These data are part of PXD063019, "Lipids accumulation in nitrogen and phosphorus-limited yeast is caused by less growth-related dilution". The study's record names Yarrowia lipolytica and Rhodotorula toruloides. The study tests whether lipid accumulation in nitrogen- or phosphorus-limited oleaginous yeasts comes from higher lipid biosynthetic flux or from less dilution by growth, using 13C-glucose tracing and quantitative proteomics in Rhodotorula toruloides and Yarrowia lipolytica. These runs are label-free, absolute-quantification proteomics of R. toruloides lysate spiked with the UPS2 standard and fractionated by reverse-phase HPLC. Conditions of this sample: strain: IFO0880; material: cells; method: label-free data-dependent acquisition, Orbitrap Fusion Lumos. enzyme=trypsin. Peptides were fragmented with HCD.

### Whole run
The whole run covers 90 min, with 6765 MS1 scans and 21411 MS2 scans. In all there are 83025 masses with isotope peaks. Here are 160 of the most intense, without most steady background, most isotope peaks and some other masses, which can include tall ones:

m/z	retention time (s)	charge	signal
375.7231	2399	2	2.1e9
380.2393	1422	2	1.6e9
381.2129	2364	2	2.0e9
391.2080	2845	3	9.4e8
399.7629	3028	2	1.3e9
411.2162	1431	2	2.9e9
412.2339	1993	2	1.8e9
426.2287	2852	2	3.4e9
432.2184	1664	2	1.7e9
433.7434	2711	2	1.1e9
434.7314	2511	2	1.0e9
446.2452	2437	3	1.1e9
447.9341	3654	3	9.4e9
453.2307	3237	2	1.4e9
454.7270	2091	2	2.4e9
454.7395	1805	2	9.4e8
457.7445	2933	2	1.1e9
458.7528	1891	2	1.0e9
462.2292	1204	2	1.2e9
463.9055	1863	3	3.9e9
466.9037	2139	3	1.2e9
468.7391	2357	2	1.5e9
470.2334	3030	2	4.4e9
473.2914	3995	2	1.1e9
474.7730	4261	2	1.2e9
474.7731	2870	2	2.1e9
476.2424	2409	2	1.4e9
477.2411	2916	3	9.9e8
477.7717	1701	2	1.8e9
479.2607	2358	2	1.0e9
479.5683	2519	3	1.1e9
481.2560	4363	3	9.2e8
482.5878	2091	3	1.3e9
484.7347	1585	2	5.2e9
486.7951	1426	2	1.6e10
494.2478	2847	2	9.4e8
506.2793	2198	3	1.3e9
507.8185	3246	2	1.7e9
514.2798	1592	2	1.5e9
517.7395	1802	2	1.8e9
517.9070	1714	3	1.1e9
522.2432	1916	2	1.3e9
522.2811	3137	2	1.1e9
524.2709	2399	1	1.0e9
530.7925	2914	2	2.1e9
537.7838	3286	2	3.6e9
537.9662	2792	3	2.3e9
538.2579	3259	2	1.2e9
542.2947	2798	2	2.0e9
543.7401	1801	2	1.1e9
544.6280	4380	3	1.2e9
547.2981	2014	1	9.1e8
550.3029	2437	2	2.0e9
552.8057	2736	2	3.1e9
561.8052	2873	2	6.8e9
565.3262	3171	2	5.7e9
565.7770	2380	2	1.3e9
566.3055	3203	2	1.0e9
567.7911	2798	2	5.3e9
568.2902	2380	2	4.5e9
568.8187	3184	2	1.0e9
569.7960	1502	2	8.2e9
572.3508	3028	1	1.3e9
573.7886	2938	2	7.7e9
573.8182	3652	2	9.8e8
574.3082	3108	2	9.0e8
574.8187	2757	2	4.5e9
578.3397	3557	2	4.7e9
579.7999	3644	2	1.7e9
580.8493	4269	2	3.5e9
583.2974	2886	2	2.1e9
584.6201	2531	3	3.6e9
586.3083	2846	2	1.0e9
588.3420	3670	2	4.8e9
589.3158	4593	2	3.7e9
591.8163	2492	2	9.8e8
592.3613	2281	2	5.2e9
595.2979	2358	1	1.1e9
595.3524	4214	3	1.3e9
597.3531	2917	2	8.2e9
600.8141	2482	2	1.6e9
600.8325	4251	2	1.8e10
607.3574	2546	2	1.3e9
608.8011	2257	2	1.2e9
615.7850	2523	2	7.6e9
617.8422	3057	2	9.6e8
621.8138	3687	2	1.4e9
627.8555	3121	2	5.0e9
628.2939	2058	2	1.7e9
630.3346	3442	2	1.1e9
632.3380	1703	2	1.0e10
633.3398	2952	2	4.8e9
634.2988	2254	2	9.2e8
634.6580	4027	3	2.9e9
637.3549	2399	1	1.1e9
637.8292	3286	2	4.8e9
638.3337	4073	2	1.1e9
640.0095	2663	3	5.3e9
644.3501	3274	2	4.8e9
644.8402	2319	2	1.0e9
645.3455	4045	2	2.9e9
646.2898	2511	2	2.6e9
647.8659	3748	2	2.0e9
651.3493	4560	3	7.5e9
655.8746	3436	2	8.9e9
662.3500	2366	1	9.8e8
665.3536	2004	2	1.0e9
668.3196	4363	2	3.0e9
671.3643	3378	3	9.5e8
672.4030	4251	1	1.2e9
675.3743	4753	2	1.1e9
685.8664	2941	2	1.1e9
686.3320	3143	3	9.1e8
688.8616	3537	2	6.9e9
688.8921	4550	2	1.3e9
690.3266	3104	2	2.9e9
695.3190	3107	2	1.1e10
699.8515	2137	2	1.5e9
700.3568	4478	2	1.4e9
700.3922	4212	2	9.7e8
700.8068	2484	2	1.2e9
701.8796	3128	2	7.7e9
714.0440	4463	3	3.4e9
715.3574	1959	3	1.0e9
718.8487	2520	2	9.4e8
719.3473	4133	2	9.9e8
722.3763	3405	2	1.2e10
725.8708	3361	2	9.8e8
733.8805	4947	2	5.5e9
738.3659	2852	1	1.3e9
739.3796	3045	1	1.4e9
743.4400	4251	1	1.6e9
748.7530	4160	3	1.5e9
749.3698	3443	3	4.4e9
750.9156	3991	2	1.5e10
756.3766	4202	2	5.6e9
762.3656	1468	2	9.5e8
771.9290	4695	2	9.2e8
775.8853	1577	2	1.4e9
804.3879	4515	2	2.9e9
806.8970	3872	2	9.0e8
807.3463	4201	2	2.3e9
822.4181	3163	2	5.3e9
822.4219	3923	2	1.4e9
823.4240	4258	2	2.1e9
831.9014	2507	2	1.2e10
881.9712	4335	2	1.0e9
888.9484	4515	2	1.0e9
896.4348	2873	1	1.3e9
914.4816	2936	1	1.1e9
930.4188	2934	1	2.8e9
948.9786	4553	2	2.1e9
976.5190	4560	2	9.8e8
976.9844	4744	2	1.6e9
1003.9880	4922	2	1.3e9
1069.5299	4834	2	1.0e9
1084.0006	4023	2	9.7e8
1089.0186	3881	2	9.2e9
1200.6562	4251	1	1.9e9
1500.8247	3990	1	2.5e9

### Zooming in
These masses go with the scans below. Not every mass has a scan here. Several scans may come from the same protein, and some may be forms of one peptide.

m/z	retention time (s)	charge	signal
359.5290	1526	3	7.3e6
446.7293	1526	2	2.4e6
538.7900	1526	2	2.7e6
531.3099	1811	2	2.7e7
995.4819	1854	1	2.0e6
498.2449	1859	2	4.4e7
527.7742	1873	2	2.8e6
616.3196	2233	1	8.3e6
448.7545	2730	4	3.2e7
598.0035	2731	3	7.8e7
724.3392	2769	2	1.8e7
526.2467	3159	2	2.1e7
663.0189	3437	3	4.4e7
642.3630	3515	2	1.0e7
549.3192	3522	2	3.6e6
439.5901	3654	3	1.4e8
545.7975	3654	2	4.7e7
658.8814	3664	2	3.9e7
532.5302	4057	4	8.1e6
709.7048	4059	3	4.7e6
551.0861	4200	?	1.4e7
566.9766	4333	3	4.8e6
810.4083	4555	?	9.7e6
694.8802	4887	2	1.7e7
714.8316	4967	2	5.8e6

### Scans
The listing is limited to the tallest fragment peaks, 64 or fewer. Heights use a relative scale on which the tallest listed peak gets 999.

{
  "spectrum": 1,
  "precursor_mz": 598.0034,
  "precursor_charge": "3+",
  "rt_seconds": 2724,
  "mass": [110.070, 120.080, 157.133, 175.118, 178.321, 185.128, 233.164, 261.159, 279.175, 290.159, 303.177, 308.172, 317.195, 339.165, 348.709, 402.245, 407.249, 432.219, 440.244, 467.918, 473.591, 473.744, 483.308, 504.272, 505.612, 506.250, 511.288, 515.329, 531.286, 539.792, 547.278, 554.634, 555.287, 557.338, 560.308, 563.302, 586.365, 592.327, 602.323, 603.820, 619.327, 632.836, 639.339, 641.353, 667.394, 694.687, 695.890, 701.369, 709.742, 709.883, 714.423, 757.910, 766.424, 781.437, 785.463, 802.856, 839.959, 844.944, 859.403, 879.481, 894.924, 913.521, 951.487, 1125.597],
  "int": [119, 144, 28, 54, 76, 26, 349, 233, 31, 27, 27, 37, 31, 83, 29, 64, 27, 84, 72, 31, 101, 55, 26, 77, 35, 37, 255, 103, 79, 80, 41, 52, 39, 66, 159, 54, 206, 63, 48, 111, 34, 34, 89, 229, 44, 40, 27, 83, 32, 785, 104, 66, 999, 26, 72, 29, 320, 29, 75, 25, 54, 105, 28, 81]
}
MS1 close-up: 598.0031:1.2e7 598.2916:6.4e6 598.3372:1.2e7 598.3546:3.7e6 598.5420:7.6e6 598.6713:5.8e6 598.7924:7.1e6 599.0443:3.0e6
What each peak is:
m/z 175.118: y1 +R
m/z 303.177: y2 +Q
m/z 402.245: y3 +V
m/z 515.329: y4 +L
m/z 586.365: y5 +A
m/z 714.423: y6 +Q
m/z 785.463: y7 +A
m/z 913.521: y8 +Q
m/z 1125.597: y10 +PD
m/z 563.302: y10²⁺
m/z 641.353: y11²⁺ +R
m/z 709.883: y12²⁺ +H
m/z 473.591: y12³⁺
m/z 766.424: y13²⁺ +L
m/z 511.288: y13³⁺
m/z 839.959: y14²⁺ +F
m/z 560.308: y14³⁺
m/z 261.159: b2 +LF
m/z 879.481: b7
m/z 440.244: b7²⁺
m/z 504.272: b8²⁺ +Q
m/z 539.792: b9²⁺ +A
m/z 603.820: b10²⁺ +Q
m/z 639.339: b11²⁺ +A
m/z 632.836: y11-NH3²⁺
m/z 701.369: y12-NH3²⁺
m/z 757.910: y13-NH3²⁺
m/z 233.164: a2
m/z 592.327: prec-NH3³⁺
m/z 157.133: int AL-CO
m/z 185.128: int AL
m/z 407.249: int LHR
m/z 110.070: imm(H)
m/z 120.080: imm(F)
Proposed peptides:
  LFLHRPDQAQALVQR (prob. 99%)

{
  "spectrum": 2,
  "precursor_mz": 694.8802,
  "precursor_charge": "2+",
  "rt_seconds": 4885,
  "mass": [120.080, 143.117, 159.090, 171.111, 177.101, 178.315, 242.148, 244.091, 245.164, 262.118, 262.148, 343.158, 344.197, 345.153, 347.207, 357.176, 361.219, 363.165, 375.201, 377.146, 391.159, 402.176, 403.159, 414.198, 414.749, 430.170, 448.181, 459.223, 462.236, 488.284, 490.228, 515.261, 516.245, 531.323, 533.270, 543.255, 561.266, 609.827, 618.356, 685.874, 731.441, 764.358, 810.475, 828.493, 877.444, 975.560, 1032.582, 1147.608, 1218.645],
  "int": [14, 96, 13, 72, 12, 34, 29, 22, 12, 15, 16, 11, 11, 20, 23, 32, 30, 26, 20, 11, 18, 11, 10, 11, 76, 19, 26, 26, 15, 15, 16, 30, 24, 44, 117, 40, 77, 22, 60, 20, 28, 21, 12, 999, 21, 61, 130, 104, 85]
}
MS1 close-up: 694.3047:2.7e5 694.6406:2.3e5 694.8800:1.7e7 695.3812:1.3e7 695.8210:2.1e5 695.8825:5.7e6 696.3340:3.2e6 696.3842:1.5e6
What each peak is:
m/z 618.356: y5
m/z 731.441: y6 +L
m/z 828.493: y7 +P
m/z 414.749: y7²⁺
m/z 975.560: y8 +F
m/z 488.284: y8²⁺
m/z 414.198: b4
m/z 561.266: b5 +F
m/z 810.475: y7-H2O
m/z 543.255: b5-H2O
m/z 533.270: a5
m/z 685.874: prec-H2O²⁺
m/z 120.080: imm(F)
Proposed peptides:
  QSPTFPLEVSKR (prob. 80%)
  something unlisted (prob. 20%)

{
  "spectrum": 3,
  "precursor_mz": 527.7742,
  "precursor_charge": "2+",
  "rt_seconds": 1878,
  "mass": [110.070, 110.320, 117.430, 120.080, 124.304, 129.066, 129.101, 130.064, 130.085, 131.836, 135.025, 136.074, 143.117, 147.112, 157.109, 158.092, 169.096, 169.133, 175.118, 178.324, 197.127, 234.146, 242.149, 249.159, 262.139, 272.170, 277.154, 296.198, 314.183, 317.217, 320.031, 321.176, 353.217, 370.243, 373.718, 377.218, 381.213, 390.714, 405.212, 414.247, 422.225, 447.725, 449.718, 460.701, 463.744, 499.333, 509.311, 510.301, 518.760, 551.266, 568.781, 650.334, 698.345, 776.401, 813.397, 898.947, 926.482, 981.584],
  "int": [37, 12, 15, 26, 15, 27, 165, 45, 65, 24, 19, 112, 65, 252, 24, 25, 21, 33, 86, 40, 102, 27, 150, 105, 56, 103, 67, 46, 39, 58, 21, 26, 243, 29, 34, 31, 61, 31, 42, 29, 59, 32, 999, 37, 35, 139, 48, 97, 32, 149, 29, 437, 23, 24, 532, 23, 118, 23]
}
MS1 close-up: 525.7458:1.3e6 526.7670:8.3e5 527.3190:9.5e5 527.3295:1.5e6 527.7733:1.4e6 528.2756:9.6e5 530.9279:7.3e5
What each peak is:
m/z 147.112: y1 +K
m/z 234.146: y2 +S
m/z 321.176: y3 +S
m/z 422.225: y4 +T
m/z 551.266: y5 +E
m/z 650.334: y6 +V
m/z 813.397: y7 +Y
m/z 926.482: y8 +L
m/z 463.744: y8²⁺
m/z 129.066: b2 +GA
m/z 242.149: b3 +L
m/z 405.212: b4 +Y
m/z 129.101: y1-H2O
m/z 130.085: y1-NH3
m/z 377.218: a4
m/z 136.074: imm(Y)
Proposed peptides:
  GALYVETSSK (prob. 99%)

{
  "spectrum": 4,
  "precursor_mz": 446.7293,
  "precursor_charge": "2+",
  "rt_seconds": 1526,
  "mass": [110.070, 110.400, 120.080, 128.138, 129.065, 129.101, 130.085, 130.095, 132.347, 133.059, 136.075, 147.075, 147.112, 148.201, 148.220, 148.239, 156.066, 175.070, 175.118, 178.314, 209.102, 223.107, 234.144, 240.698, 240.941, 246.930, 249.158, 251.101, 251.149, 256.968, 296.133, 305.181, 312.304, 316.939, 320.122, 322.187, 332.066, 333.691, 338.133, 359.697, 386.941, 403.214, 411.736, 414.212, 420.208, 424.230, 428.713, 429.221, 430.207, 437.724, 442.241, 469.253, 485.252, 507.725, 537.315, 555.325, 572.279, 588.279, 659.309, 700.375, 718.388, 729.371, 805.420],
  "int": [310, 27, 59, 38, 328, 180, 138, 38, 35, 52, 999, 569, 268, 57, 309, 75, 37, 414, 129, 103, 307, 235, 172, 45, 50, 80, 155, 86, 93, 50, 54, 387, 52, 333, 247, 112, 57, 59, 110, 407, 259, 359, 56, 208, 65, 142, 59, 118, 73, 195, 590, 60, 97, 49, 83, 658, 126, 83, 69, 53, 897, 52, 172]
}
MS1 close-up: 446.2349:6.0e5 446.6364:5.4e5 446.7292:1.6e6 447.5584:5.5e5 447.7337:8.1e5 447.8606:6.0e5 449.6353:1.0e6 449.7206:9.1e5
What each peak is:
m/z 147.112: y1 +K
m/z 234.144: y2 +S
m/z 305.181: y3 +A
m/z 442.241: y4 +H
m/z 555.325: y5 +L
m/z 718.388: y6 +Y
m/z 359.697: y6²⁺
m/z 805.420: y7 +S
m/z 403.214: y7²⁺
m/z 175.070: b2 +SS
m/z 338.133: b3 +Y
m/z 588.279: b5 +LH
m/z 659.309: b6 +A
m/z 129.101: y1-H2O
m/z 130.085: y1-NH3
m/z 424.230: y4-H2O
m/z 537.315: y5-H2O
m/z 700.375: y6-H2O
m/z 320.122: b3-H2O
m/z 147.075: a2
m/z 437.724: prec-H2O²⁺
m/z 209.102: int HA
m/z 223.107: int SY-CO
m/z 251.101: int SY
m/z 251.149: int LH
m/z 296.133: int HAS
m/z 322.187: int LHA
m/z 414.212: int YLH
m/z 485.252: int YLHA
m/z 110.070: imm(H)
m/z 136.075: imm(Y)
Proposed peptides:
  SSYLHASK (prob. 99%)

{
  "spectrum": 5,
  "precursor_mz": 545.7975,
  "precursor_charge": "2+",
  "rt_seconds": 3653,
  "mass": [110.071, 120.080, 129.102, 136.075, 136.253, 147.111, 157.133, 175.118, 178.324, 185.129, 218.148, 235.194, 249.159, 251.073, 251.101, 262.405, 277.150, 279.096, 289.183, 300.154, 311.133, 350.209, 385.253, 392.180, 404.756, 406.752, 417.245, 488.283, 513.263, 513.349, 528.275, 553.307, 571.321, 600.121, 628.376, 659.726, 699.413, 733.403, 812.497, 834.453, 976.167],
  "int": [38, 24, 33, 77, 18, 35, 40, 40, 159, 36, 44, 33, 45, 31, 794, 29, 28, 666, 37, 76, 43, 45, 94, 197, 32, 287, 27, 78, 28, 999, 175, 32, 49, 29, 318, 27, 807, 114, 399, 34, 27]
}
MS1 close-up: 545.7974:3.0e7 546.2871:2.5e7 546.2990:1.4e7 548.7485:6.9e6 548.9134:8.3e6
What each peak is:
m/z 147.111: y1 +K
m/z 513.349: y4 +PLR
m/z 628.376: y5 +D
m/z 699.413: y6 +A
m/z 350.209: y6²⁺
m/z 812.497: y7 +I
m/z 406.752: y7²⁺
m/z 488.283: y8²⁺ +Y
m/z 279.096: b2 +DY
m/z 392.180: b3 +I
m/z 129.102: y1-H2O
m/z 251.101: a2
m/z 157.133: int IA-CO
m/z 185.129: int IA
m/z 300.154: int IAD
m/z 136.075: imm(Y)
Proposed peptides:
  DYIADPLRK (prob. 99%)

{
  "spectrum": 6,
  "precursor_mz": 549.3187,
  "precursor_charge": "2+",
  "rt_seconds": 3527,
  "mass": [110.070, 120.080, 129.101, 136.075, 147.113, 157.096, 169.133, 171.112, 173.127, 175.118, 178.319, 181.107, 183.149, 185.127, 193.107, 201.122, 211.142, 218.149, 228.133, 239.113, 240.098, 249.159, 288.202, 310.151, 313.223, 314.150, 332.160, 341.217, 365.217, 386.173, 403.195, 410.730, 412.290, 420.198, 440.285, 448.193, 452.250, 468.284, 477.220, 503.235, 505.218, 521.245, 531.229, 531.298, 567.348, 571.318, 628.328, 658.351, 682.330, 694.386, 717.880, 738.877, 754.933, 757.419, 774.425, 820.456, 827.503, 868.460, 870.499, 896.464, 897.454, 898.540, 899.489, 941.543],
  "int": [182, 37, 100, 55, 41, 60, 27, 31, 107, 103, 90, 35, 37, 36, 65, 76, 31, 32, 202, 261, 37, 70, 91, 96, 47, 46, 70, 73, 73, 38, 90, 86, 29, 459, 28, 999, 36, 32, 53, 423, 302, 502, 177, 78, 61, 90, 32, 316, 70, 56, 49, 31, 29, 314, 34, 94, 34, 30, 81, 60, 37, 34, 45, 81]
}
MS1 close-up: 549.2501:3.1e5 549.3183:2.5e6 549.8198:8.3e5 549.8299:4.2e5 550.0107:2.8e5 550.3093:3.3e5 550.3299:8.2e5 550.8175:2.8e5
What each peak is:
m/z 175.118: y1 +R
m/z 288.202: y2 +L
m/z 571.318: y5 +PAD
m/z 658.351: y6 +S
m/z 757.419: y7 +V
m/z 870.499: y8 +L
m/z 941.543: y9 +A
m/z 157.096: b2 +GV
m/z 228.133: b3 +A
m/z 341.217: b4 +L
m/z 440.285: b5 +V
m/z 129.101: a2
m/z 313.223: a4
m/z 412.290: a5
Proposed peptides:
  GVALVSPADLR (prob. 99%)

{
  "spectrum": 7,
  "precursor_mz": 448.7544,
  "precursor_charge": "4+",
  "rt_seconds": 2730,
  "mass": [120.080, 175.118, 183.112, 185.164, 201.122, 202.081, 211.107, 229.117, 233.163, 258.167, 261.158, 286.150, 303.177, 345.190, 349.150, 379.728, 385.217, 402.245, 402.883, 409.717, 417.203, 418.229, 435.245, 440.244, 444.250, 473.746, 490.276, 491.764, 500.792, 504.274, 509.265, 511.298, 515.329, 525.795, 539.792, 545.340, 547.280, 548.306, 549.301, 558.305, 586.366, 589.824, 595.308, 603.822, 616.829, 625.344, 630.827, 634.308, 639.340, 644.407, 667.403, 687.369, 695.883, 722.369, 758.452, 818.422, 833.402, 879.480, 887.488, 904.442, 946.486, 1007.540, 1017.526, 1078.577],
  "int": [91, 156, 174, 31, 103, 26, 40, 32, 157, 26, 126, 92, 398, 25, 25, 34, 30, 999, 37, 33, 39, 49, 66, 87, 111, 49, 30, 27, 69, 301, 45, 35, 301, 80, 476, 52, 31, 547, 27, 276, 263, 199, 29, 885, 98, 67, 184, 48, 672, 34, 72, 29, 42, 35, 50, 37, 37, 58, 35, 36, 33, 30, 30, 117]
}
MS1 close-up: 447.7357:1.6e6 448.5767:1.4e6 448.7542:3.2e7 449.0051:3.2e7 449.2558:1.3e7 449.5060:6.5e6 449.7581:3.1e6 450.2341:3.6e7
Same neutral mass as scan 1, at another charge and at about the same time. Shared peaks include that scan's b9²⁺, b10²⁺, b11²⁺, y1, y2, y3, y4 and y5.
What each peak is:
m/z 175.118: y1 +R
m/z 303.177: y2 +Q
m/z 402.245: y3 +V
m/z 515.329: y4 +L
m/z 258.167: y4²⁺
m/z 586.366: y5 +A
m/z 261.158: b2 +LF
m/z 511.298: b4 +LH
m/z 667.403: b5 +R
m/z 879.480: b7 +PD
m/z 440.244: b7²⁺
m/z 1007.540: b8 +Q
m/z 504.274: b8²⁺
m/z 1078.577: b9 +A
m/z 539.792: b9²⁺
m/z 603.822: b10²⁺ +Q
m/z 402.883: b10³⁺
m/z 639.340: b11²⁺ +A
m/z 695.883: b12²⁺ +L
m/z 286.150: y2-NH3
m/z 385.217: y3-NH3
m/z 595.308: b10-NH3²⁺
m/z 630.827: b11-NH3²⁺
m/z 687.369: b12-NH3²⁺
m/z 233.163: a2
m/z 444.250: prec-H2O⁴⁺
m/z 120.080: imm(F)
Proposed peptides:
  LFLHRPDQAQALVQR (prob. 99%)

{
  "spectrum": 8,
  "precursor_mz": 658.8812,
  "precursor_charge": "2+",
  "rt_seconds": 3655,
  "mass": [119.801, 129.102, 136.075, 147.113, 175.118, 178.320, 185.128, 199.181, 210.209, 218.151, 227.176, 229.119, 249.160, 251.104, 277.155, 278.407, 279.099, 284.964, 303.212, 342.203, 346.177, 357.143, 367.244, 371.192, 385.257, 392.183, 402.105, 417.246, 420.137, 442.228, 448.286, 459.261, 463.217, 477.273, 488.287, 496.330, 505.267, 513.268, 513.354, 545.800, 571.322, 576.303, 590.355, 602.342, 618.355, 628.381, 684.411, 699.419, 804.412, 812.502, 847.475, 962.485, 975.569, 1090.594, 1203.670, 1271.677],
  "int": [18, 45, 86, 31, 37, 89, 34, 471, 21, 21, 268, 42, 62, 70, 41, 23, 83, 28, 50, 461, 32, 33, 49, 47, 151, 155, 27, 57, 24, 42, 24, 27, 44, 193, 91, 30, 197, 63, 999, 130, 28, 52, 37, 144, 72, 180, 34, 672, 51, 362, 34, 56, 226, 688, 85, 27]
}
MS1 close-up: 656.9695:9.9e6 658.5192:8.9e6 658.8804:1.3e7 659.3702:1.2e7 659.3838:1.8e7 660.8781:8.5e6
Against scan 5, this peptide measures about 226.17 Da heavier. Recurring here: scan 5's y1, y4, y5, y6, y7 and y8²⁺. Moved by the same mass: that scan's b2 to 505.267 (b4 here), b3 to 618.355 (b5 here).
What each peak is:
m/z 147.113: y1 +K
m/z 303.212: y2 +R
m/z 513.354: y4 +PL
m/z 628.381: y5 +D
m/z 699.419: y6 +A
m/z 812.502: y7 +I
m/z 975.569: y8 +Y
m/z 488.287: y8²⁺
m/z 1090.594: y9 +D
m/z 545.800: y9²⁺
m/z 1203.670: y10 +L
m/z 602.342: y10²⁺
m/z 227.176: b2 +IL
m/z 342.203: b3 +D
m/z 505.267: b4 +Y
m/z 618.355: b5 +I
m/z 804.412: b7 +AD
m/z 129.102: y1-H2O
m/z 496.330: y4-NH3
m/z 199.181: a2
m/z 477.273: a4
m/z 590.355: a5
m/z 185.128: int IA
m/z 229.119: int LD
m/z 249.160: int YI-CO
m/z 251.104: int DY-CO
m/z 277.155: int YI
m/z 279.099: int DY
m/z 367.244: int PLR
m/z 392.183: int LDY
m/z 463.217: int DYIA
m/z 136.075: imm(Y)
Proposed peptides:
  ILDYIADPLRK (prob. 99%)

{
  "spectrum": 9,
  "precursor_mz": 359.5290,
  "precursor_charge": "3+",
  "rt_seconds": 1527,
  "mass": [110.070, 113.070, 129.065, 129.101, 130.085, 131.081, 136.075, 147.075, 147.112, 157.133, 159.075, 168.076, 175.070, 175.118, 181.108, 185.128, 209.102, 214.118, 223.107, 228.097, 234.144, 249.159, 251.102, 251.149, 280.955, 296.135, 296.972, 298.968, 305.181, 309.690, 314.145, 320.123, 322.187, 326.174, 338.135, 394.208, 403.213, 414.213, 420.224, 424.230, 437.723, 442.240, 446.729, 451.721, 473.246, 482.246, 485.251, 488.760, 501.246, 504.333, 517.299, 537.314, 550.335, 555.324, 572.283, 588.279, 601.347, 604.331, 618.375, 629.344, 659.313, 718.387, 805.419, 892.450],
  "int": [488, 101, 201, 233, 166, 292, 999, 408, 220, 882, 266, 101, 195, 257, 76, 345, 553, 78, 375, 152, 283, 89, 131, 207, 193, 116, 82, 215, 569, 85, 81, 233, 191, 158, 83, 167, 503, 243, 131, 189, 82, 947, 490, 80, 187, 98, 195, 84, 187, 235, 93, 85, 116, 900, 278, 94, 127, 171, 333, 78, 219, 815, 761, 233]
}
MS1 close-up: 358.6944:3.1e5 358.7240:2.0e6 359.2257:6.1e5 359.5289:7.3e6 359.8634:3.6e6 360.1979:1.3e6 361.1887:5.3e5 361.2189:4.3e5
Against scan 4, this peptide measures about 184.12 Da heavier. The two peak together, so the shorter may have broken off the longer in the ion source. Shared peaks include that scan's y1, y2, y3, y4, y5, y6, y7 and y7²⁺.
What each peak is:
m/z 147.112: y1 +K
m/z 234.144: y2 +S
m/z 305.181: y3 +A
m/z 442.240: y4 +H
m/z 555.324: y5 +L
m/z 718.387: y6 +Y
m/z 805.419: y7 +S
m/z 403.213: y7²⁺
m/z 892.450: y8 +S
m/z 446.729: y8²⁺
m/z 482.246: y9²⁺ +A
m/z 185.128: b2 +LA
m/z 129.101: y1-H2O
m/z 130.085: y1-NH3
m/z 424.230: y4-H2O
m/z 537.314: y5-H2O
m/z 394.208: y7-H2O²⁺
m/z 437.723: y8-H2O²⁺
m/z 473.246: y9-H2O²⁺
m/z 157.133: a2
m/z 131.081: int AS-CO
m/z 147.075: int SS-CO
m/z 159.075: int AS
m/z 175.070: int SS
m/z 181.108: int HA-CO
m/z 209.102: int HA
m/z 223.107: int SY-CO
m/z 251.102: int SY
m/z 251.149: int LH
m/z 296.135: int HAS
m/z 320.123: int SSY-H2O
m/z 322.187: int LHA
m/z 338.135: int SSY
m/z 414.213: int YLH
m/z 485.251: int YLHA
m/z 501.246: int SYLH
m/z 110.070: imm(H)
m/z 136.075: imm(Y)
Proposed peptides:
  LASSYLHASK (prob. 99%)

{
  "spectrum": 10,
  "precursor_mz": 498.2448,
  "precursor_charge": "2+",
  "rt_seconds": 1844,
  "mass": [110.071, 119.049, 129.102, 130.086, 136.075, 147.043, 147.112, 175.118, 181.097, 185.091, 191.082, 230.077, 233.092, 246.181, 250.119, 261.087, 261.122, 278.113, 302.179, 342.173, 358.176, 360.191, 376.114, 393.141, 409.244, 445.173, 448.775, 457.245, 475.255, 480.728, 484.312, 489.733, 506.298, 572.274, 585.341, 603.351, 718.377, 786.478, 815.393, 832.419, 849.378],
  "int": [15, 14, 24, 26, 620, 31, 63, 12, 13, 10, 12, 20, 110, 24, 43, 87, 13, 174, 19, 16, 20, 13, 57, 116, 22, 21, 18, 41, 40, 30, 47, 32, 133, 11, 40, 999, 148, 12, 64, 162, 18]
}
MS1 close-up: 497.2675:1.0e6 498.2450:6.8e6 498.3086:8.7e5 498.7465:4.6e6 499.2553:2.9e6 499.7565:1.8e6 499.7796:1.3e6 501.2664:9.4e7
What each peak is:
m/z 147.112: y1 +K
m/z 246.181: y2 +V
m/z 409.244: y3 +Y
m/z 506.298: y4 +P
m/z 603.351: y5 +P
m/z 302.179: y5²⁺
m/z 718.377: y6 +D
m/z 832.419: y7 +N
m/z 278.113: b2 +YN
m/z 393.141: b3 +D
m/z 849.378: b7
m/z 129.102: y1-H2O
m/z 130.086: y1-NH3
m/z 815.393: y7-NH3
m/z 261.087: b2-NH3
m/z 376.114: b3-NH3
m/z 250.119: a2
m/z 489.733: prec-NH3²⁺
m/z 230.077: int ND
m/z 261.122: int PY
m/z 358.176: int PPY
m/z 360.191: int PYV
m/z 457.245: int PPYV
m/z 136.075: imm(Y)
Proposed peptides:
  YNDPPYVK (prob. 99%)

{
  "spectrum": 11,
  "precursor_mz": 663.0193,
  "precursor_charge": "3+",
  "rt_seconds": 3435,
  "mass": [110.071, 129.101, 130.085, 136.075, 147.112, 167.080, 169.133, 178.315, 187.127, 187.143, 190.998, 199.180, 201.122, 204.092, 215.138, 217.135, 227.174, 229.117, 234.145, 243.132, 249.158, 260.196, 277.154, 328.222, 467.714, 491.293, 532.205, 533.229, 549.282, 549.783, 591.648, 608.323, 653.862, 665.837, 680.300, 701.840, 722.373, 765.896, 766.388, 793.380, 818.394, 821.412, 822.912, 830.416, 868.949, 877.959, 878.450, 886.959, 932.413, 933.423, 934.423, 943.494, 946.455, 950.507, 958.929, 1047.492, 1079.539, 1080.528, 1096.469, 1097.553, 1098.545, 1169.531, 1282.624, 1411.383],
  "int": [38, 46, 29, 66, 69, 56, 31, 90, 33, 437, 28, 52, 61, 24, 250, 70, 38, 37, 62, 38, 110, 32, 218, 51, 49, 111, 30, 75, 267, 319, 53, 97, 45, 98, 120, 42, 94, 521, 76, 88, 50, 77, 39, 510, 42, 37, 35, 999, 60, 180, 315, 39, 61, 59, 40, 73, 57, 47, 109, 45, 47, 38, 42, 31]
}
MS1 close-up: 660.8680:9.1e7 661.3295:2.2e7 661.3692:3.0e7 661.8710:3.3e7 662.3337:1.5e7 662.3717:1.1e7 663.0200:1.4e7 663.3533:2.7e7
What each peak is:
m/z 147.112: y1 +K
m/z 491.293: y4 +SRT
m/z 946.455: y8
m/z 608.323: y10²⁺ +RL
m/z 665.837: y11²⁺ +D
m/z 722.373: y12²⁺ +L
m/z 765.896: y13²⁺ +S
m/z 830.416: y14²⁺ +E
m/z 886.959: y15²⁺ +L
m/z 943.494: y16²⁺ +L
m/z 215.138: b2 +TL
m/z 328.222: b3 +L
m/z 129.101: y1-H2O
m/z 130.085: y1-NH3
m/z 821.412: y14-H2O²⁺
m/z 877.959: y15-H2O²⁺
m/z 878.450: y15-NH3²⁺
m/z 187.143: a2
m/z 199.180: int LL-CO
m/z 201.122: int SL
m/z 227.174: int LL
m/z 229.117: int LD
m/z 243.132: int LE
Proposed peptides:
  TLLESLDRLPNEDSRTK (prob. 99%)

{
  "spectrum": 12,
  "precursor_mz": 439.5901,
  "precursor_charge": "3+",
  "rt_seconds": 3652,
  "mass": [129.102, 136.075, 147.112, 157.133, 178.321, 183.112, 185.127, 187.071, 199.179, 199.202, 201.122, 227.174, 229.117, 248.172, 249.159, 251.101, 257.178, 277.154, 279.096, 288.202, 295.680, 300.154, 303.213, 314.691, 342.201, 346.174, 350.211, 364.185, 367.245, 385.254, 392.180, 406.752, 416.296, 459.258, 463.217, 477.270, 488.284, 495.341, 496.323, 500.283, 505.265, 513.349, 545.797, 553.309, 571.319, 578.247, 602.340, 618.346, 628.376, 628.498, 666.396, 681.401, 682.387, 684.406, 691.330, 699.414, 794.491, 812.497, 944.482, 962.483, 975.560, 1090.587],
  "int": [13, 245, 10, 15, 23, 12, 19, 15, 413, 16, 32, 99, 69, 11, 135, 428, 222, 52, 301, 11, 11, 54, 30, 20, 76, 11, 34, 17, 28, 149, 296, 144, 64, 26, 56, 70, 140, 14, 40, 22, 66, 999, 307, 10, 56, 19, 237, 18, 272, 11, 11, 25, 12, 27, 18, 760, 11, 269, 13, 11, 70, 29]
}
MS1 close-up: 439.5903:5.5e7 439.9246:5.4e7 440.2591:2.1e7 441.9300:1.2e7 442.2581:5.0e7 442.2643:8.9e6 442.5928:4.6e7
Same neutral mass as scan 8, at another charge and at about the same time. Recurring here: that scan's y5, y6, y7, y8, y8²⁺, y9, y9²⁺ and y10²⁺.
What each peak is:
m/z 147.112: y1 +K
m/z 303.213: y2 +R
m/z 416.296: y3 +L
m/z 513.349: y4 +P
m/z 257.178: y4²⁺
m/z 628.376: y5 +D
m/z 314.691: y5²⁺
m/z 699.414: y6 +A
m/z 350.211: y6²⁺
m/z 812.497: y7 +I
m/z 406.752: y7²⁺
m/z 975.560: y8 +Y
m/z 488.284: y8²⁺
m/z 1090.587: y9 +D
m/z 545.797: y9²⁺
m/z 602.340: y10²⁺ +L
m/z 227.174: b2 +IL
m/z 342.201: b3 +D
m/z 505.265: b4 +Y
m/z 618.346: b5 +I
m/z 129.102: y1-H2O
m/z 495.341: y4-H2O
m/z 496.323: y4-NH3
m/z 681.401: y6-H2O
m/z 682.387: y6-NH3
m/z 794.491: y7-H2O
m/z 199.179: a2
m/z 477.270: a4
m/z 157.133: int IA-CO
m/z 185.127: int IA
m/z 187.071: int AD
m/z 201.122: int LD-CO
m/z 229.117: int LD
m/z 249.159: int YI-CO
m/z 251.101: int DY-CO
m/z 277.154: int YI
m/z 279.096: int DY
m/z 300.154: int IAD
m/z 367.245: int PLR
m/z 392.180: int LDY
m/z 463.217: int DYIA
m/z 136.075: imm(Y)
Proposed peptides:
  ILDYIADPLRK (prob. 99%)

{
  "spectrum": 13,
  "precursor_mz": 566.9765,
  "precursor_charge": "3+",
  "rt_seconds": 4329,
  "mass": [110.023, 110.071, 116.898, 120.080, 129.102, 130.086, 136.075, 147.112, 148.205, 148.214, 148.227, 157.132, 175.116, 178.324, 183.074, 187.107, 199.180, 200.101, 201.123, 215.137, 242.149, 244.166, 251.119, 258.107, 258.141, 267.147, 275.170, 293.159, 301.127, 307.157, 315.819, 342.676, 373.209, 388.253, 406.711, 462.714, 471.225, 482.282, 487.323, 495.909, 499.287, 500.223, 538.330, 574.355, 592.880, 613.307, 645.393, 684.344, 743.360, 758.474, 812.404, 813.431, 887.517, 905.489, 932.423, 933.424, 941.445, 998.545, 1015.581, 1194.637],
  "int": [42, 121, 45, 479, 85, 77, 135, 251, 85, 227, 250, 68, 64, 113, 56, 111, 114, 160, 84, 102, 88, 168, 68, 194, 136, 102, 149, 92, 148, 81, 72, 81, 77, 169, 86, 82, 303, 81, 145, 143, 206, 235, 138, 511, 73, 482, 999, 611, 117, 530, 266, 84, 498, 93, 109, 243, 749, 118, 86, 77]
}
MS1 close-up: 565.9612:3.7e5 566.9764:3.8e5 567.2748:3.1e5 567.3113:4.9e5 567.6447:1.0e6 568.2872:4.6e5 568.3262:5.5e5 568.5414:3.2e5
What each peak is:
m/z 147.112: y1 +K
m/z 275.170: y2 +Q
m/z 388.253: y3 +L
m/z 487.323: y4 +V
m/z 244.166: y4²⁺
m/z 574.355: y5 +S
m/z 645.393: y6 +A
m/z 758.474: y7 +L
m/z 887.517: y8 +E
m/z 1015.581: y9 +Q
m/z 301.127: b2 +YH
m/z 500.223: b4 +AQ
m/z 613.307: b5 +L
m/z 307.157: b5²⁺
m/z 684.344: b6 +A
m/z 342.676: b6²⁺
m/z 812.404: b7 +Q
m/z 941.445: b8 +E
m/z 471.225: b8²⁺
m/z 129.102: y1-H2O
m/z 130.086: y1-NH3
m/z 258.141: y2-NH3
m/z 998.545: y9-NH3
m/z 499.287: y9-H2O²⁺
m/z 462.714: b8-NH3²⁺
m/z 187.107: int SV
m/z 200.101: int AQ
m/z 242.149: int QL
m/z 258.107: int QE
m/z 110.071: imm(H)
m/z 136.075: imm(Y)
Proposed peptides:
  YHAQLAQELASVLQK (prob. 99%)

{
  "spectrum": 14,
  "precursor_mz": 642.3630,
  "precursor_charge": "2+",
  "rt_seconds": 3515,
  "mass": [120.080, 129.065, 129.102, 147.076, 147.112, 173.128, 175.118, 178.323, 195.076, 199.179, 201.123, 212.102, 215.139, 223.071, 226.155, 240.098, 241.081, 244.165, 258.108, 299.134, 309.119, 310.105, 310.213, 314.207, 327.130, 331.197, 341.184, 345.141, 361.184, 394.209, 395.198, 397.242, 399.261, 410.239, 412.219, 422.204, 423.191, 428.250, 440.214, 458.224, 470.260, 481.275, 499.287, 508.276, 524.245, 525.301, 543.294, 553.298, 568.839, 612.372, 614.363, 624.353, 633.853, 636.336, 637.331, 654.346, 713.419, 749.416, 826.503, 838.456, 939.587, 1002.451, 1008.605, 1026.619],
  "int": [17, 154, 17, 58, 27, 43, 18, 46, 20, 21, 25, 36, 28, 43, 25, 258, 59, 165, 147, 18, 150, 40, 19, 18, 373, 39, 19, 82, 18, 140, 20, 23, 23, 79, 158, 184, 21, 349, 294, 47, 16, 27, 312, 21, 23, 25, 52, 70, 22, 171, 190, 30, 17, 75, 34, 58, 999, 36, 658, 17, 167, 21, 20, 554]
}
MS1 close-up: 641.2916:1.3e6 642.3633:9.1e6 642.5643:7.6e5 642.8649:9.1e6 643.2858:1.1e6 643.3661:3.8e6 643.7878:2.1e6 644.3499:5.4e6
What each peak is:
m/z 147.112: y1 +K
m/z 244.165: y2 +P
m/z 331.197: y3 +S
m/z 428.250: y4 +P
m/z 499.287: y5 +A
m/z 612.372: y6 +L
m/z 713.419: y7 +T
m/z 826.503: y8 +I
m/z 939.587: y9 +L
m/z 1026.619: y10 +S
m/z 258.108: b2 +EQ
m/z 345.141: b3 +S
m/z 458.224: b4 +L
m/z 129.102: y1-H2O
m/z 226.155: y2-H2O
m/z 410.239: y4-H2O
m/z 481.275: y5-H2O
m/z 1008.605: y10-H2O
m/z 568.839: y11-H2O²⁺
m/z 240.098: b2-H2O
m/z 241.081: b2-NH3
m/z 327.130: b3-H2O
m/z 440.214: b4-H2O
m/z 553.298: b5-H2O
m/z 654.346: b6-H2O
m/z 633.853: prec-NH3²⁺
m/z 173.128: int SL-CO
m/z 201.123: int SL
m/z 215.139: int IT
m/z 314.207: int SLI
m/z 399.261: int ITLA
Proposed peptides:
  EQSLITLAPSPK (prob. 99%)

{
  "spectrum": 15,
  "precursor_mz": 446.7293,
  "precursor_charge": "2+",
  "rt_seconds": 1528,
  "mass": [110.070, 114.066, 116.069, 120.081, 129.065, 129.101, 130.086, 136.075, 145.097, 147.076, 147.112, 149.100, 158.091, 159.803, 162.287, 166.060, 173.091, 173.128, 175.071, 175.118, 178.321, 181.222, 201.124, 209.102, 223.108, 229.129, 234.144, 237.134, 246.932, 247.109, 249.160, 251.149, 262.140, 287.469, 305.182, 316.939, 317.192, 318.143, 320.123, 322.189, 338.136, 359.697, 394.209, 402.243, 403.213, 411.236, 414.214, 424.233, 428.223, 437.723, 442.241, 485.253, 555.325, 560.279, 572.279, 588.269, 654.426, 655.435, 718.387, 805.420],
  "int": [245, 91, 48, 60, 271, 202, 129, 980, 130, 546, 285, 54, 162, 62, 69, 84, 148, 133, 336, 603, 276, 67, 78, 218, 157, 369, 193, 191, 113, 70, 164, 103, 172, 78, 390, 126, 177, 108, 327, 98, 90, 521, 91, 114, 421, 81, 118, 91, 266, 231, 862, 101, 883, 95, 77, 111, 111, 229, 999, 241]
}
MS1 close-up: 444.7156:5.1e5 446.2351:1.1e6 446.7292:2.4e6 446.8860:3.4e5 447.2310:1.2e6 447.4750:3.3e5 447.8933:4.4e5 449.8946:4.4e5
The same precursor as scan 4 and at about the same time. Shared peaks include scan 4's y2, y3, y4, y5, y6, y6²⁺, y7 and y7²⁺.
What each peak is:
m/z 147.112: y1 +K
m/z 234.144: y2 +S
m/z 305.182: y3 +A
m/z 442.241: y4 +H
m/z 555.325: y5 +L
m/z 718.387: y6 +Y
m/z 359.697: y6²⁺
m/z 805.420: y7 +S
m/z 403.213: y7²⁺
m/z 175.071: b2 +SS
m/z 338.136: b3 +Y
m/z 129.101: y1-H2O
m/z 130.086: y1-NH3
m/z 424.233: y4-H2O
m/z 394.209: y7-H2O²⁺
m/z 320.123: b3-H2O
m/z 147.076: a2
m/z 437.723: prec-H2O²⁺
m/z 209.102: int HA
m/z 251.149: int LH
m/z 322.189: int LHA
m/z 414.214: int YLH
m/z 485.253: int YLHA
m/z 110.070: imm(H)
m/z 136.075: imm(Y)
Proposed peptides:
  SSYLHASK (prob. 99%)

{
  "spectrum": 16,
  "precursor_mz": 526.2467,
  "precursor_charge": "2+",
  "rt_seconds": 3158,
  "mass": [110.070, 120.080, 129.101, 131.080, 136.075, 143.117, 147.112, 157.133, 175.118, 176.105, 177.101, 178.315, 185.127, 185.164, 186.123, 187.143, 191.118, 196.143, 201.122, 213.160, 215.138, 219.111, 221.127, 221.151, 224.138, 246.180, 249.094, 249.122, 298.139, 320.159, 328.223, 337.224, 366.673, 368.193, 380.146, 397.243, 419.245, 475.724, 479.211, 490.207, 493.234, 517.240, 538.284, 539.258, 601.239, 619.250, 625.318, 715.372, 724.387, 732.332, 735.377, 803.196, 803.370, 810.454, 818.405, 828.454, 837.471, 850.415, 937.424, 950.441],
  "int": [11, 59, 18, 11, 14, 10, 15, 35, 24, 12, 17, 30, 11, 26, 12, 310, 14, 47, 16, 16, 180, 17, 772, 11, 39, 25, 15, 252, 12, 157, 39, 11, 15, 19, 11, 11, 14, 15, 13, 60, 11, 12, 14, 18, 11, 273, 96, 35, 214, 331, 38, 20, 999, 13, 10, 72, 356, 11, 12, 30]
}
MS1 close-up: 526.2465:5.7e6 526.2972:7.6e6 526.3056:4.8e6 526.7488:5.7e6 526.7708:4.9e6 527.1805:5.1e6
What each peak is:
m/z 175.118: y1 +R
m/z 490.207: y3 +C(nem)S
m/z 619.250: y4 +E
m/z 732.332: y5 +I
m/z 366.673: y5²⁺
m/z 803.370: y6 +A
m/z 950.441: y7 +F
m/z 475.724: y7²⁺
m/z 249.122: b2 +TF
m/z 320.159: b3 +A
m/z 601.239: y4-H2O
m/z 221.127: a2
m/z 517.240: prec-H2O²⁺
m/z 157.133: int AI-CO
m/z 185.127: int AI
m/z 191.118: int FA-CO
m/z 219.111: int FA
m/z 120.080: imm(F)
Proposed peptides:
  TFAIEC(nem)SR (prob. 99%)
Likely co-fragmented peptide: TLIVSYEVK/2 at m/z 526.30, with y1 147.112, b2 215.138, y2 246.180, b3 328.223, y4 538.284, y5 625.318, y6 724.387, y7 837.471

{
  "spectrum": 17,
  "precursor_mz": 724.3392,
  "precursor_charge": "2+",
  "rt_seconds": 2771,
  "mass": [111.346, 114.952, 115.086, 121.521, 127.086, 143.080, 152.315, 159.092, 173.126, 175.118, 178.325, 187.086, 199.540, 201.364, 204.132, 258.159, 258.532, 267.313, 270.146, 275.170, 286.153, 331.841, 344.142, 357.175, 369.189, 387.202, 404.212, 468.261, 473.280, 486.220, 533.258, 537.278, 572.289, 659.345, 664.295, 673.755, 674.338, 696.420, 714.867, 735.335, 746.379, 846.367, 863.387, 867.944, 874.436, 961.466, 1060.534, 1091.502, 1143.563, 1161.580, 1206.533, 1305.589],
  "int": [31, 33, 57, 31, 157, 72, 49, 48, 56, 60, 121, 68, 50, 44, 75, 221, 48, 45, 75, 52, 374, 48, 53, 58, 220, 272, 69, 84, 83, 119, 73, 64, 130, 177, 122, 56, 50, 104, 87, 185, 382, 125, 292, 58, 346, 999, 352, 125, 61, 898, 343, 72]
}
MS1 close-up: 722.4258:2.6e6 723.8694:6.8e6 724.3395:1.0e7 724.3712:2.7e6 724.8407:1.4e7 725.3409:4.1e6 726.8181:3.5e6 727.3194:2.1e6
What each peak is:
m/z 204.132: y2 +GK
m/z 275.170: y3 +A
m/z 404.212: y4 +E
m/z 533.258: y5 +E
m/z 664.295: y6 +M
m/z 735.335: y7 +A
m/z 863.387: y8 +Q
m/z 1091.502: y10 +EV
m/z 1206.533: y11 +D
m/z 1305.589: y12 +V
m/z 143.080: b2 +AA
m/z 357.175: b4 +VD
m/z 486.220: b5 +E
m/z 846.367: y8-NH3
m/z 115.086: a2
m/z 344.142: int VDE
Proposed peptides:
  AAVDEVQAMEEAGK (prob. 99%)

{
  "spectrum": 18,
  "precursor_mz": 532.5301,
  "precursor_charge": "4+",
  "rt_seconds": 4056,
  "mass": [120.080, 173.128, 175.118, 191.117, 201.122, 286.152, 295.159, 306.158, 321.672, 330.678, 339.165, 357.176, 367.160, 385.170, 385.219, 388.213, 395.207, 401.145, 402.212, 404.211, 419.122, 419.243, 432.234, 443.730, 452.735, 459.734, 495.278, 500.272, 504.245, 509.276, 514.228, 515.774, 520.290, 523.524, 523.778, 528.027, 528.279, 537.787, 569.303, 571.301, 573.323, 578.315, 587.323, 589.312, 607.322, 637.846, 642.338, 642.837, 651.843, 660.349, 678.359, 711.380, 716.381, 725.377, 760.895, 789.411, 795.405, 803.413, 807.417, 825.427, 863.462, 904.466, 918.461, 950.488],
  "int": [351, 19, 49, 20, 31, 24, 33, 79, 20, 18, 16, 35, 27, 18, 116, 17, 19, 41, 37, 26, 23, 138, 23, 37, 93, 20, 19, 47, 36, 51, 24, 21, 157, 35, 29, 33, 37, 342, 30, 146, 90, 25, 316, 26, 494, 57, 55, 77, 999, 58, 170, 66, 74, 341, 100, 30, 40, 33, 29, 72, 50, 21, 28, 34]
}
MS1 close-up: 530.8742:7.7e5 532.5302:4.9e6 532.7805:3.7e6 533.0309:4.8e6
What each peak is:
m/z 175.118: y1 +R
m/z 306.158: y2 +M
m/z 419.243: y3 +L
m/z 520.290: y4 +T
m/z 607.322: y5 +S
m/z 678.359: y6 +A
m/z 825.427: y7 +F
m/z 385.219: b3 +IRD
m/z 569.303: b5 +PS
m/z 803.413: b7 +PH
m/z 402.212: b7²⁺
m/z 904.466: b8 +T
m/z 452.735: b8²⁺
m/z 509.276: b9²⁺ +I
m/z 537.787: b10²⁺ +G
m/z 587.323: b11²⁺ +V
m/z 651.843: b12²⁺ +E
m/z 725.377: b13²⁺ +F
m/z 760.895: b14²⁺ +A
m/z 589.312: y5-H2O
m/z 295.159: y5-H2O²⁺
m/z 660.349: y6-H2O
m/z 330.678: y6-H2O²⁺
m/z 807.417: y7-H2O
m/z 404.211: y7-H2O²⁺
m/z 443.730: b8-H2O²⁺
m/z 500.272: b9-H2O²⁺
m/z 578.315: b11-H2O²⁺
m/z 642.837: b12-H2O²⁺
m/z 795.405: b15-H2O²⁺
m/z 528.027: prec-H2O⁴⁺
m/z 528.279: prec-NH3⁴⁺
m/z 120.080: imm(F)
Proposed peptides:
  IRDPSPHTIGVEFASTLMR (prob. 99%)

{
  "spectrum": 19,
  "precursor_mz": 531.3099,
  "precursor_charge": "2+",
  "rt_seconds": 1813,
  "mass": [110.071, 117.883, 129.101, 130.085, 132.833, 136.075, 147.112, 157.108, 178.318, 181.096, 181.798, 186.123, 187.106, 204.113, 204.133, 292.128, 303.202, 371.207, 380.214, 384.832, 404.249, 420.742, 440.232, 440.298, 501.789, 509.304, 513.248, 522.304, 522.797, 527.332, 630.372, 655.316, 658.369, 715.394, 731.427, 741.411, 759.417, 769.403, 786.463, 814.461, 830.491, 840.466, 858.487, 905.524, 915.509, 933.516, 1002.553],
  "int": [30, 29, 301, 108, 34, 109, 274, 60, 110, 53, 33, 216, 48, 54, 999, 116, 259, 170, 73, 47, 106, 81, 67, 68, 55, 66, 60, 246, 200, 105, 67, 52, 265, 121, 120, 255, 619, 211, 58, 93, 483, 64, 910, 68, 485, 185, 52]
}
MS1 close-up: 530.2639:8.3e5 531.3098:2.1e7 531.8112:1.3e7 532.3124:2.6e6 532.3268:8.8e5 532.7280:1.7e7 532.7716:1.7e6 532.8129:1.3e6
What each peak is:
m/z 147.112: y1 +K
m/z 204.133: y2 +G
m/z 303.202: y3 +V
m/z 404.249: y4 +T
m/z 905.524: y9
m/z 440.298: b4
m/z 527.332: b5 +S
m/z 658.369: b6 +M
m/z 759.417: b7 +T
m/z 380.214: b7²⁺
m/z 858.487: b8 +V
m/z 915.509: b9 +G
m/z 129.101: y1-H2O
m/z 130.085: y1-NH3
m/z 186.123: y2-H2O
m/z 187.106: y2-NH3
m/z 741.411: b7-H2O
m/z 371.207: b7-H2O²⁺
m/z 840.466: b8-H2O
m/z 420.742: b8-H2O²⁺
m/z 630.372: a6
m/z 731.427: a7
m/z 830.491: a8
m/z 522.304: prec-H2O²⁺
m/z 522.797: prec-NH3²⁺
Proposed peptides:
  RVIASMTVGK (prob. 99%)

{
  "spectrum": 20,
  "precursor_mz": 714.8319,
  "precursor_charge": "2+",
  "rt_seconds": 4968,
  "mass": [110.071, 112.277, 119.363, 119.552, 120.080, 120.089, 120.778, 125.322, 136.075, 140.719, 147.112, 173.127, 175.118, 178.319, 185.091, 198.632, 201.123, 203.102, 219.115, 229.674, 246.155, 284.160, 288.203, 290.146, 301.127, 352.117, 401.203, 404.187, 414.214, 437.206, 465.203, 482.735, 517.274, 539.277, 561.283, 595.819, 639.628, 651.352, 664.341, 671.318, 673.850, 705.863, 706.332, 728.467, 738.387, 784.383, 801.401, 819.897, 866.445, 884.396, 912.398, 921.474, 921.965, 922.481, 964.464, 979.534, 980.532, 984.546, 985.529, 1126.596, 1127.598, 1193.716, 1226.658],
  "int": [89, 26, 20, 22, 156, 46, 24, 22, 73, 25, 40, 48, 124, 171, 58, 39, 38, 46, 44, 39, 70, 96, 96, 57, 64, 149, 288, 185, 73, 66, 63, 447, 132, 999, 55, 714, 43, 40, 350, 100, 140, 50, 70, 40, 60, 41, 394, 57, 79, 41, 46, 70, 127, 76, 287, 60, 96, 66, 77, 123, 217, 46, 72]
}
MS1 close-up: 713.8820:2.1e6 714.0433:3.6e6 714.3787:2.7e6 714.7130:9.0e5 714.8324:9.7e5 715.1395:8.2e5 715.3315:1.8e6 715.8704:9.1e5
What each peak is:
m/z 175.118: y1 +R
m/z 290.146: y2 +D
m/z 404.187: y3 +N
m/z 517.274: y4 +L
m/z 664.341: y5 +F
m/z 801.401: y6 +H
m/z 401.203: y6²⁺
m/z 964.464: y7 +Y
m/z 482.735: y7²⁺
m/z 539.277: y8²⁺ +L
m/z 595.819: y9²⁺ +L
m/z 671.318: y10²⁺ +C(triox)
m/z 352.117: b3 +SC(triox)L
m/z 465.203: b4 +L
m/z 912.398: b7 +YHF
m/z 437.206: a4
m/z 884.396: a7
m/z 301.127: int YH
m/z 414.214: int LYH
m/z 561.283: int LYHF
m/z 110.071: imm(H)
m/z 120.080: imm(F)
m/z 136.075: imm(Y)
Proposed peptides:
  SC(triox)LLYHFLNDR (prob. 90%)

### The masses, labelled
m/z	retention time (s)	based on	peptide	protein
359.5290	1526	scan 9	LASSYLHASK	Elongation factor Ts, mitochondrial (A0A0K3CS77)
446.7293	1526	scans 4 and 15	SSYLHASK	Elongation factor Ts, mitochondrial (A0A0K3CS77)
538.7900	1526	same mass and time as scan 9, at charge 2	LASSYLHASK	Elongation factor Ts, mitochondrial (A0A0K3CS77)
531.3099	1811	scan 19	RVIASMTVGK	AP complex subunit beta (A0A0K3CP35)
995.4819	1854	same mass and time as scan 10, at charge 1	YNDPPYVK	AP complex subunit beta (A0A0K3CP35)
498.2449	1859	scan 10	YNDPPYVK	AP complex subunit beta (A0A0K3CP35)
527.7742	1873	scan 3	GALYVETSSK	BY PROTMAP: gi|472586251|gb|EMS23779.1| Ras-related protein Rab-4B [Rhodosporidium toruloides NP11] gi|647397663|emb|CDR40890.1| RHTO0S05e08394g1_1 [Rhodosporidium toruloides] (A0A0K3CMH9)
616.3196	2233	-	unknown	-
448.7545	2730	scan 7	LFLHRPDQAQALVQR	AP complex subunit beta (A0A0K3CP35)
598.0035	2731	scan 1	LFLHRPDQAQALVQR	AP complex subunit beta (A0A0K3CP35)
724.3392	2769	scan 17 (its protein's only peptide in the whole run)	AAVDEVQAMEEAGK	sphinganine-1-phosphate aldolase (A0A2T0AES9) (rests on one peptide)
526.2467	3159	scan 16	TFAIEC(nem)SR	BY PROTMAP: gi|472584771|gb|EMS22346.1| protein transport protein SEC24 [Rhodosporidium toruloides NP11] gi|647401094|emb|CDR47063.1| RHTO0S13e05512g1_1 [Rhodosporidium toruloides] (A0A0K3CRF7)
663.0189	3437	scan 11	TLLESLDRLPNEDSRTK	BY PROTMAP: gi|472584771|gb|EMS22346.1| protein transport protein SEC24 [Rhodosporidium toruloides NP11] gi|647401094|emb|CDR47063.1| RHTO0S13e05512g1_1 [Rhodosporidium toruloides] (A0A0K3CRF7)
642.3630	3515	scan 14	EQSLITLAPSPK	Elongation factor Ts, mitochondrial (A0A0K3CS77)
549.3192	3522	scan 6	GVALVSPADLR	Vacuolar protein-sorting-associated protein 36 (A0A2S9ZZC6)
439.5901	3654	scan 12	ILDYIADPLRK	AP complex subunit beta (A0A0K3CP35)
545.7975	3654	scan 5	DYIADPLRK	AP complex subunit beta (A0A0K3CP35)
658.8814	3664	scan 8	ILDYIADPLRK	AP complex subunit beta (A0A0K3CP35)
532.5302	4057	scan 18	IRDPSPHTIGVEFASTLMR	BY PROTMAP: gi|472586251|gb|EMS23779.1| Ras-related protein Rab-4B [Rhodosporidium toruloides NP11] gi|647397663|emb|CDR40890.1| RHTO0S05e08394g1_1 [Rhodosporidium toruloides] (A0A0K3CMH9)
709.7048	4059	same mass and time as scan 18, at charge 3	IRDPSPHTIGVEFASTLMR	BY PROTMAP: gi|472586251|gb|EMS23779.1| Ras-related protein Rab-4B [Rhodosporidium toruloides NP11] gi|647397663|emb|CDR40890.1| RHTO0S05e08394g1_1 [Rhodosporidium toruloides] (A0A0K3CMH9)
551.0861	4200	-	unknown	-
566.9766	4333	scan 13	YHAQLAQELASVLQK	Vacuolar protein-sorting-associated protein 36 (A0A2S9ZZC6)
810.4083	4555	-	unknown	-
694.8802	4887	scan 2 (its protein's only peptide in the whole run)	QSPTFPLEVSKR (uncertain)	FGENESH: predicted gene_14.234 protein (A0A0K3CPC2), if the peptide is right (rests on one peptide)
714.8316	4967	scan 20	SC(triox)LLYHFLNDR	BY PROTMAP: gi|472586251|gb|EMS23779.1| Ras-related protein Rab-4B [Rhodosporidium toruloides NP11] gi|647397663|emb|CDR40890.1| RHTO0S05e08394g1_1 [Rhodosporidium toruloides] (A0A0K3CMH9)

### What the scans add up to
- Scans 1, 5, 7, 8, 10, 12 and 19: 5 peptides of AP complex subunit beta (FGENESH: predicted gene_13.143, A0A0K3CP35). These scans cover residues 36-45, 118-128, 327-334 and 490-504 of its 709 residues.
- Scans 3, 18 and 20: 3 peptides of BY PROTMAP: gi|472586251|gb|EMS23779.1| Ras-related protein Rab-4B [Rhodosporidium toruloides NP11] gi|647397663|emb|CDR40890.1| RHTO0S05e08394g1_1 [Rhodosporidium toruloides] (FGENESH: predicted gene_12.204, A0A0K3CMH9). These scans cover residues 37-66 and 179-188 of its 253 residues.
- Scans 4, 9, 14 and 15: 3 peptides of Elongation factor Ts, mitochondrial (FGENESH: predicted gene_17.84, A0A0K3CS77). These scans cover residues 235-244 and 317-328 of its 645 residues.
- Scans 6 and 13: 2 peptides of Vacuolar protein-sorting-associated protein 36 (AAT19DRAFT_10649, A0A2S9ZZC6). These scans cover residues 433-447 and 472-482 of its 686 residues.
- Scans 11 and 16: 2 peptides of BY PROTMAP: gi|472584771|gb|EMS22346.1| protein transport protein SEC24 [Rhodosporidium toruloides NP11] gi|647401094|emb|CDR47063.1| RHTO0S13e05512g1_1 [Rhodosporidium toruloides] (FGENESH: predicted gene_18.115, A0A0K3CRF7). These scans cover residues 480-496 and 629-636 of its 1054 residues.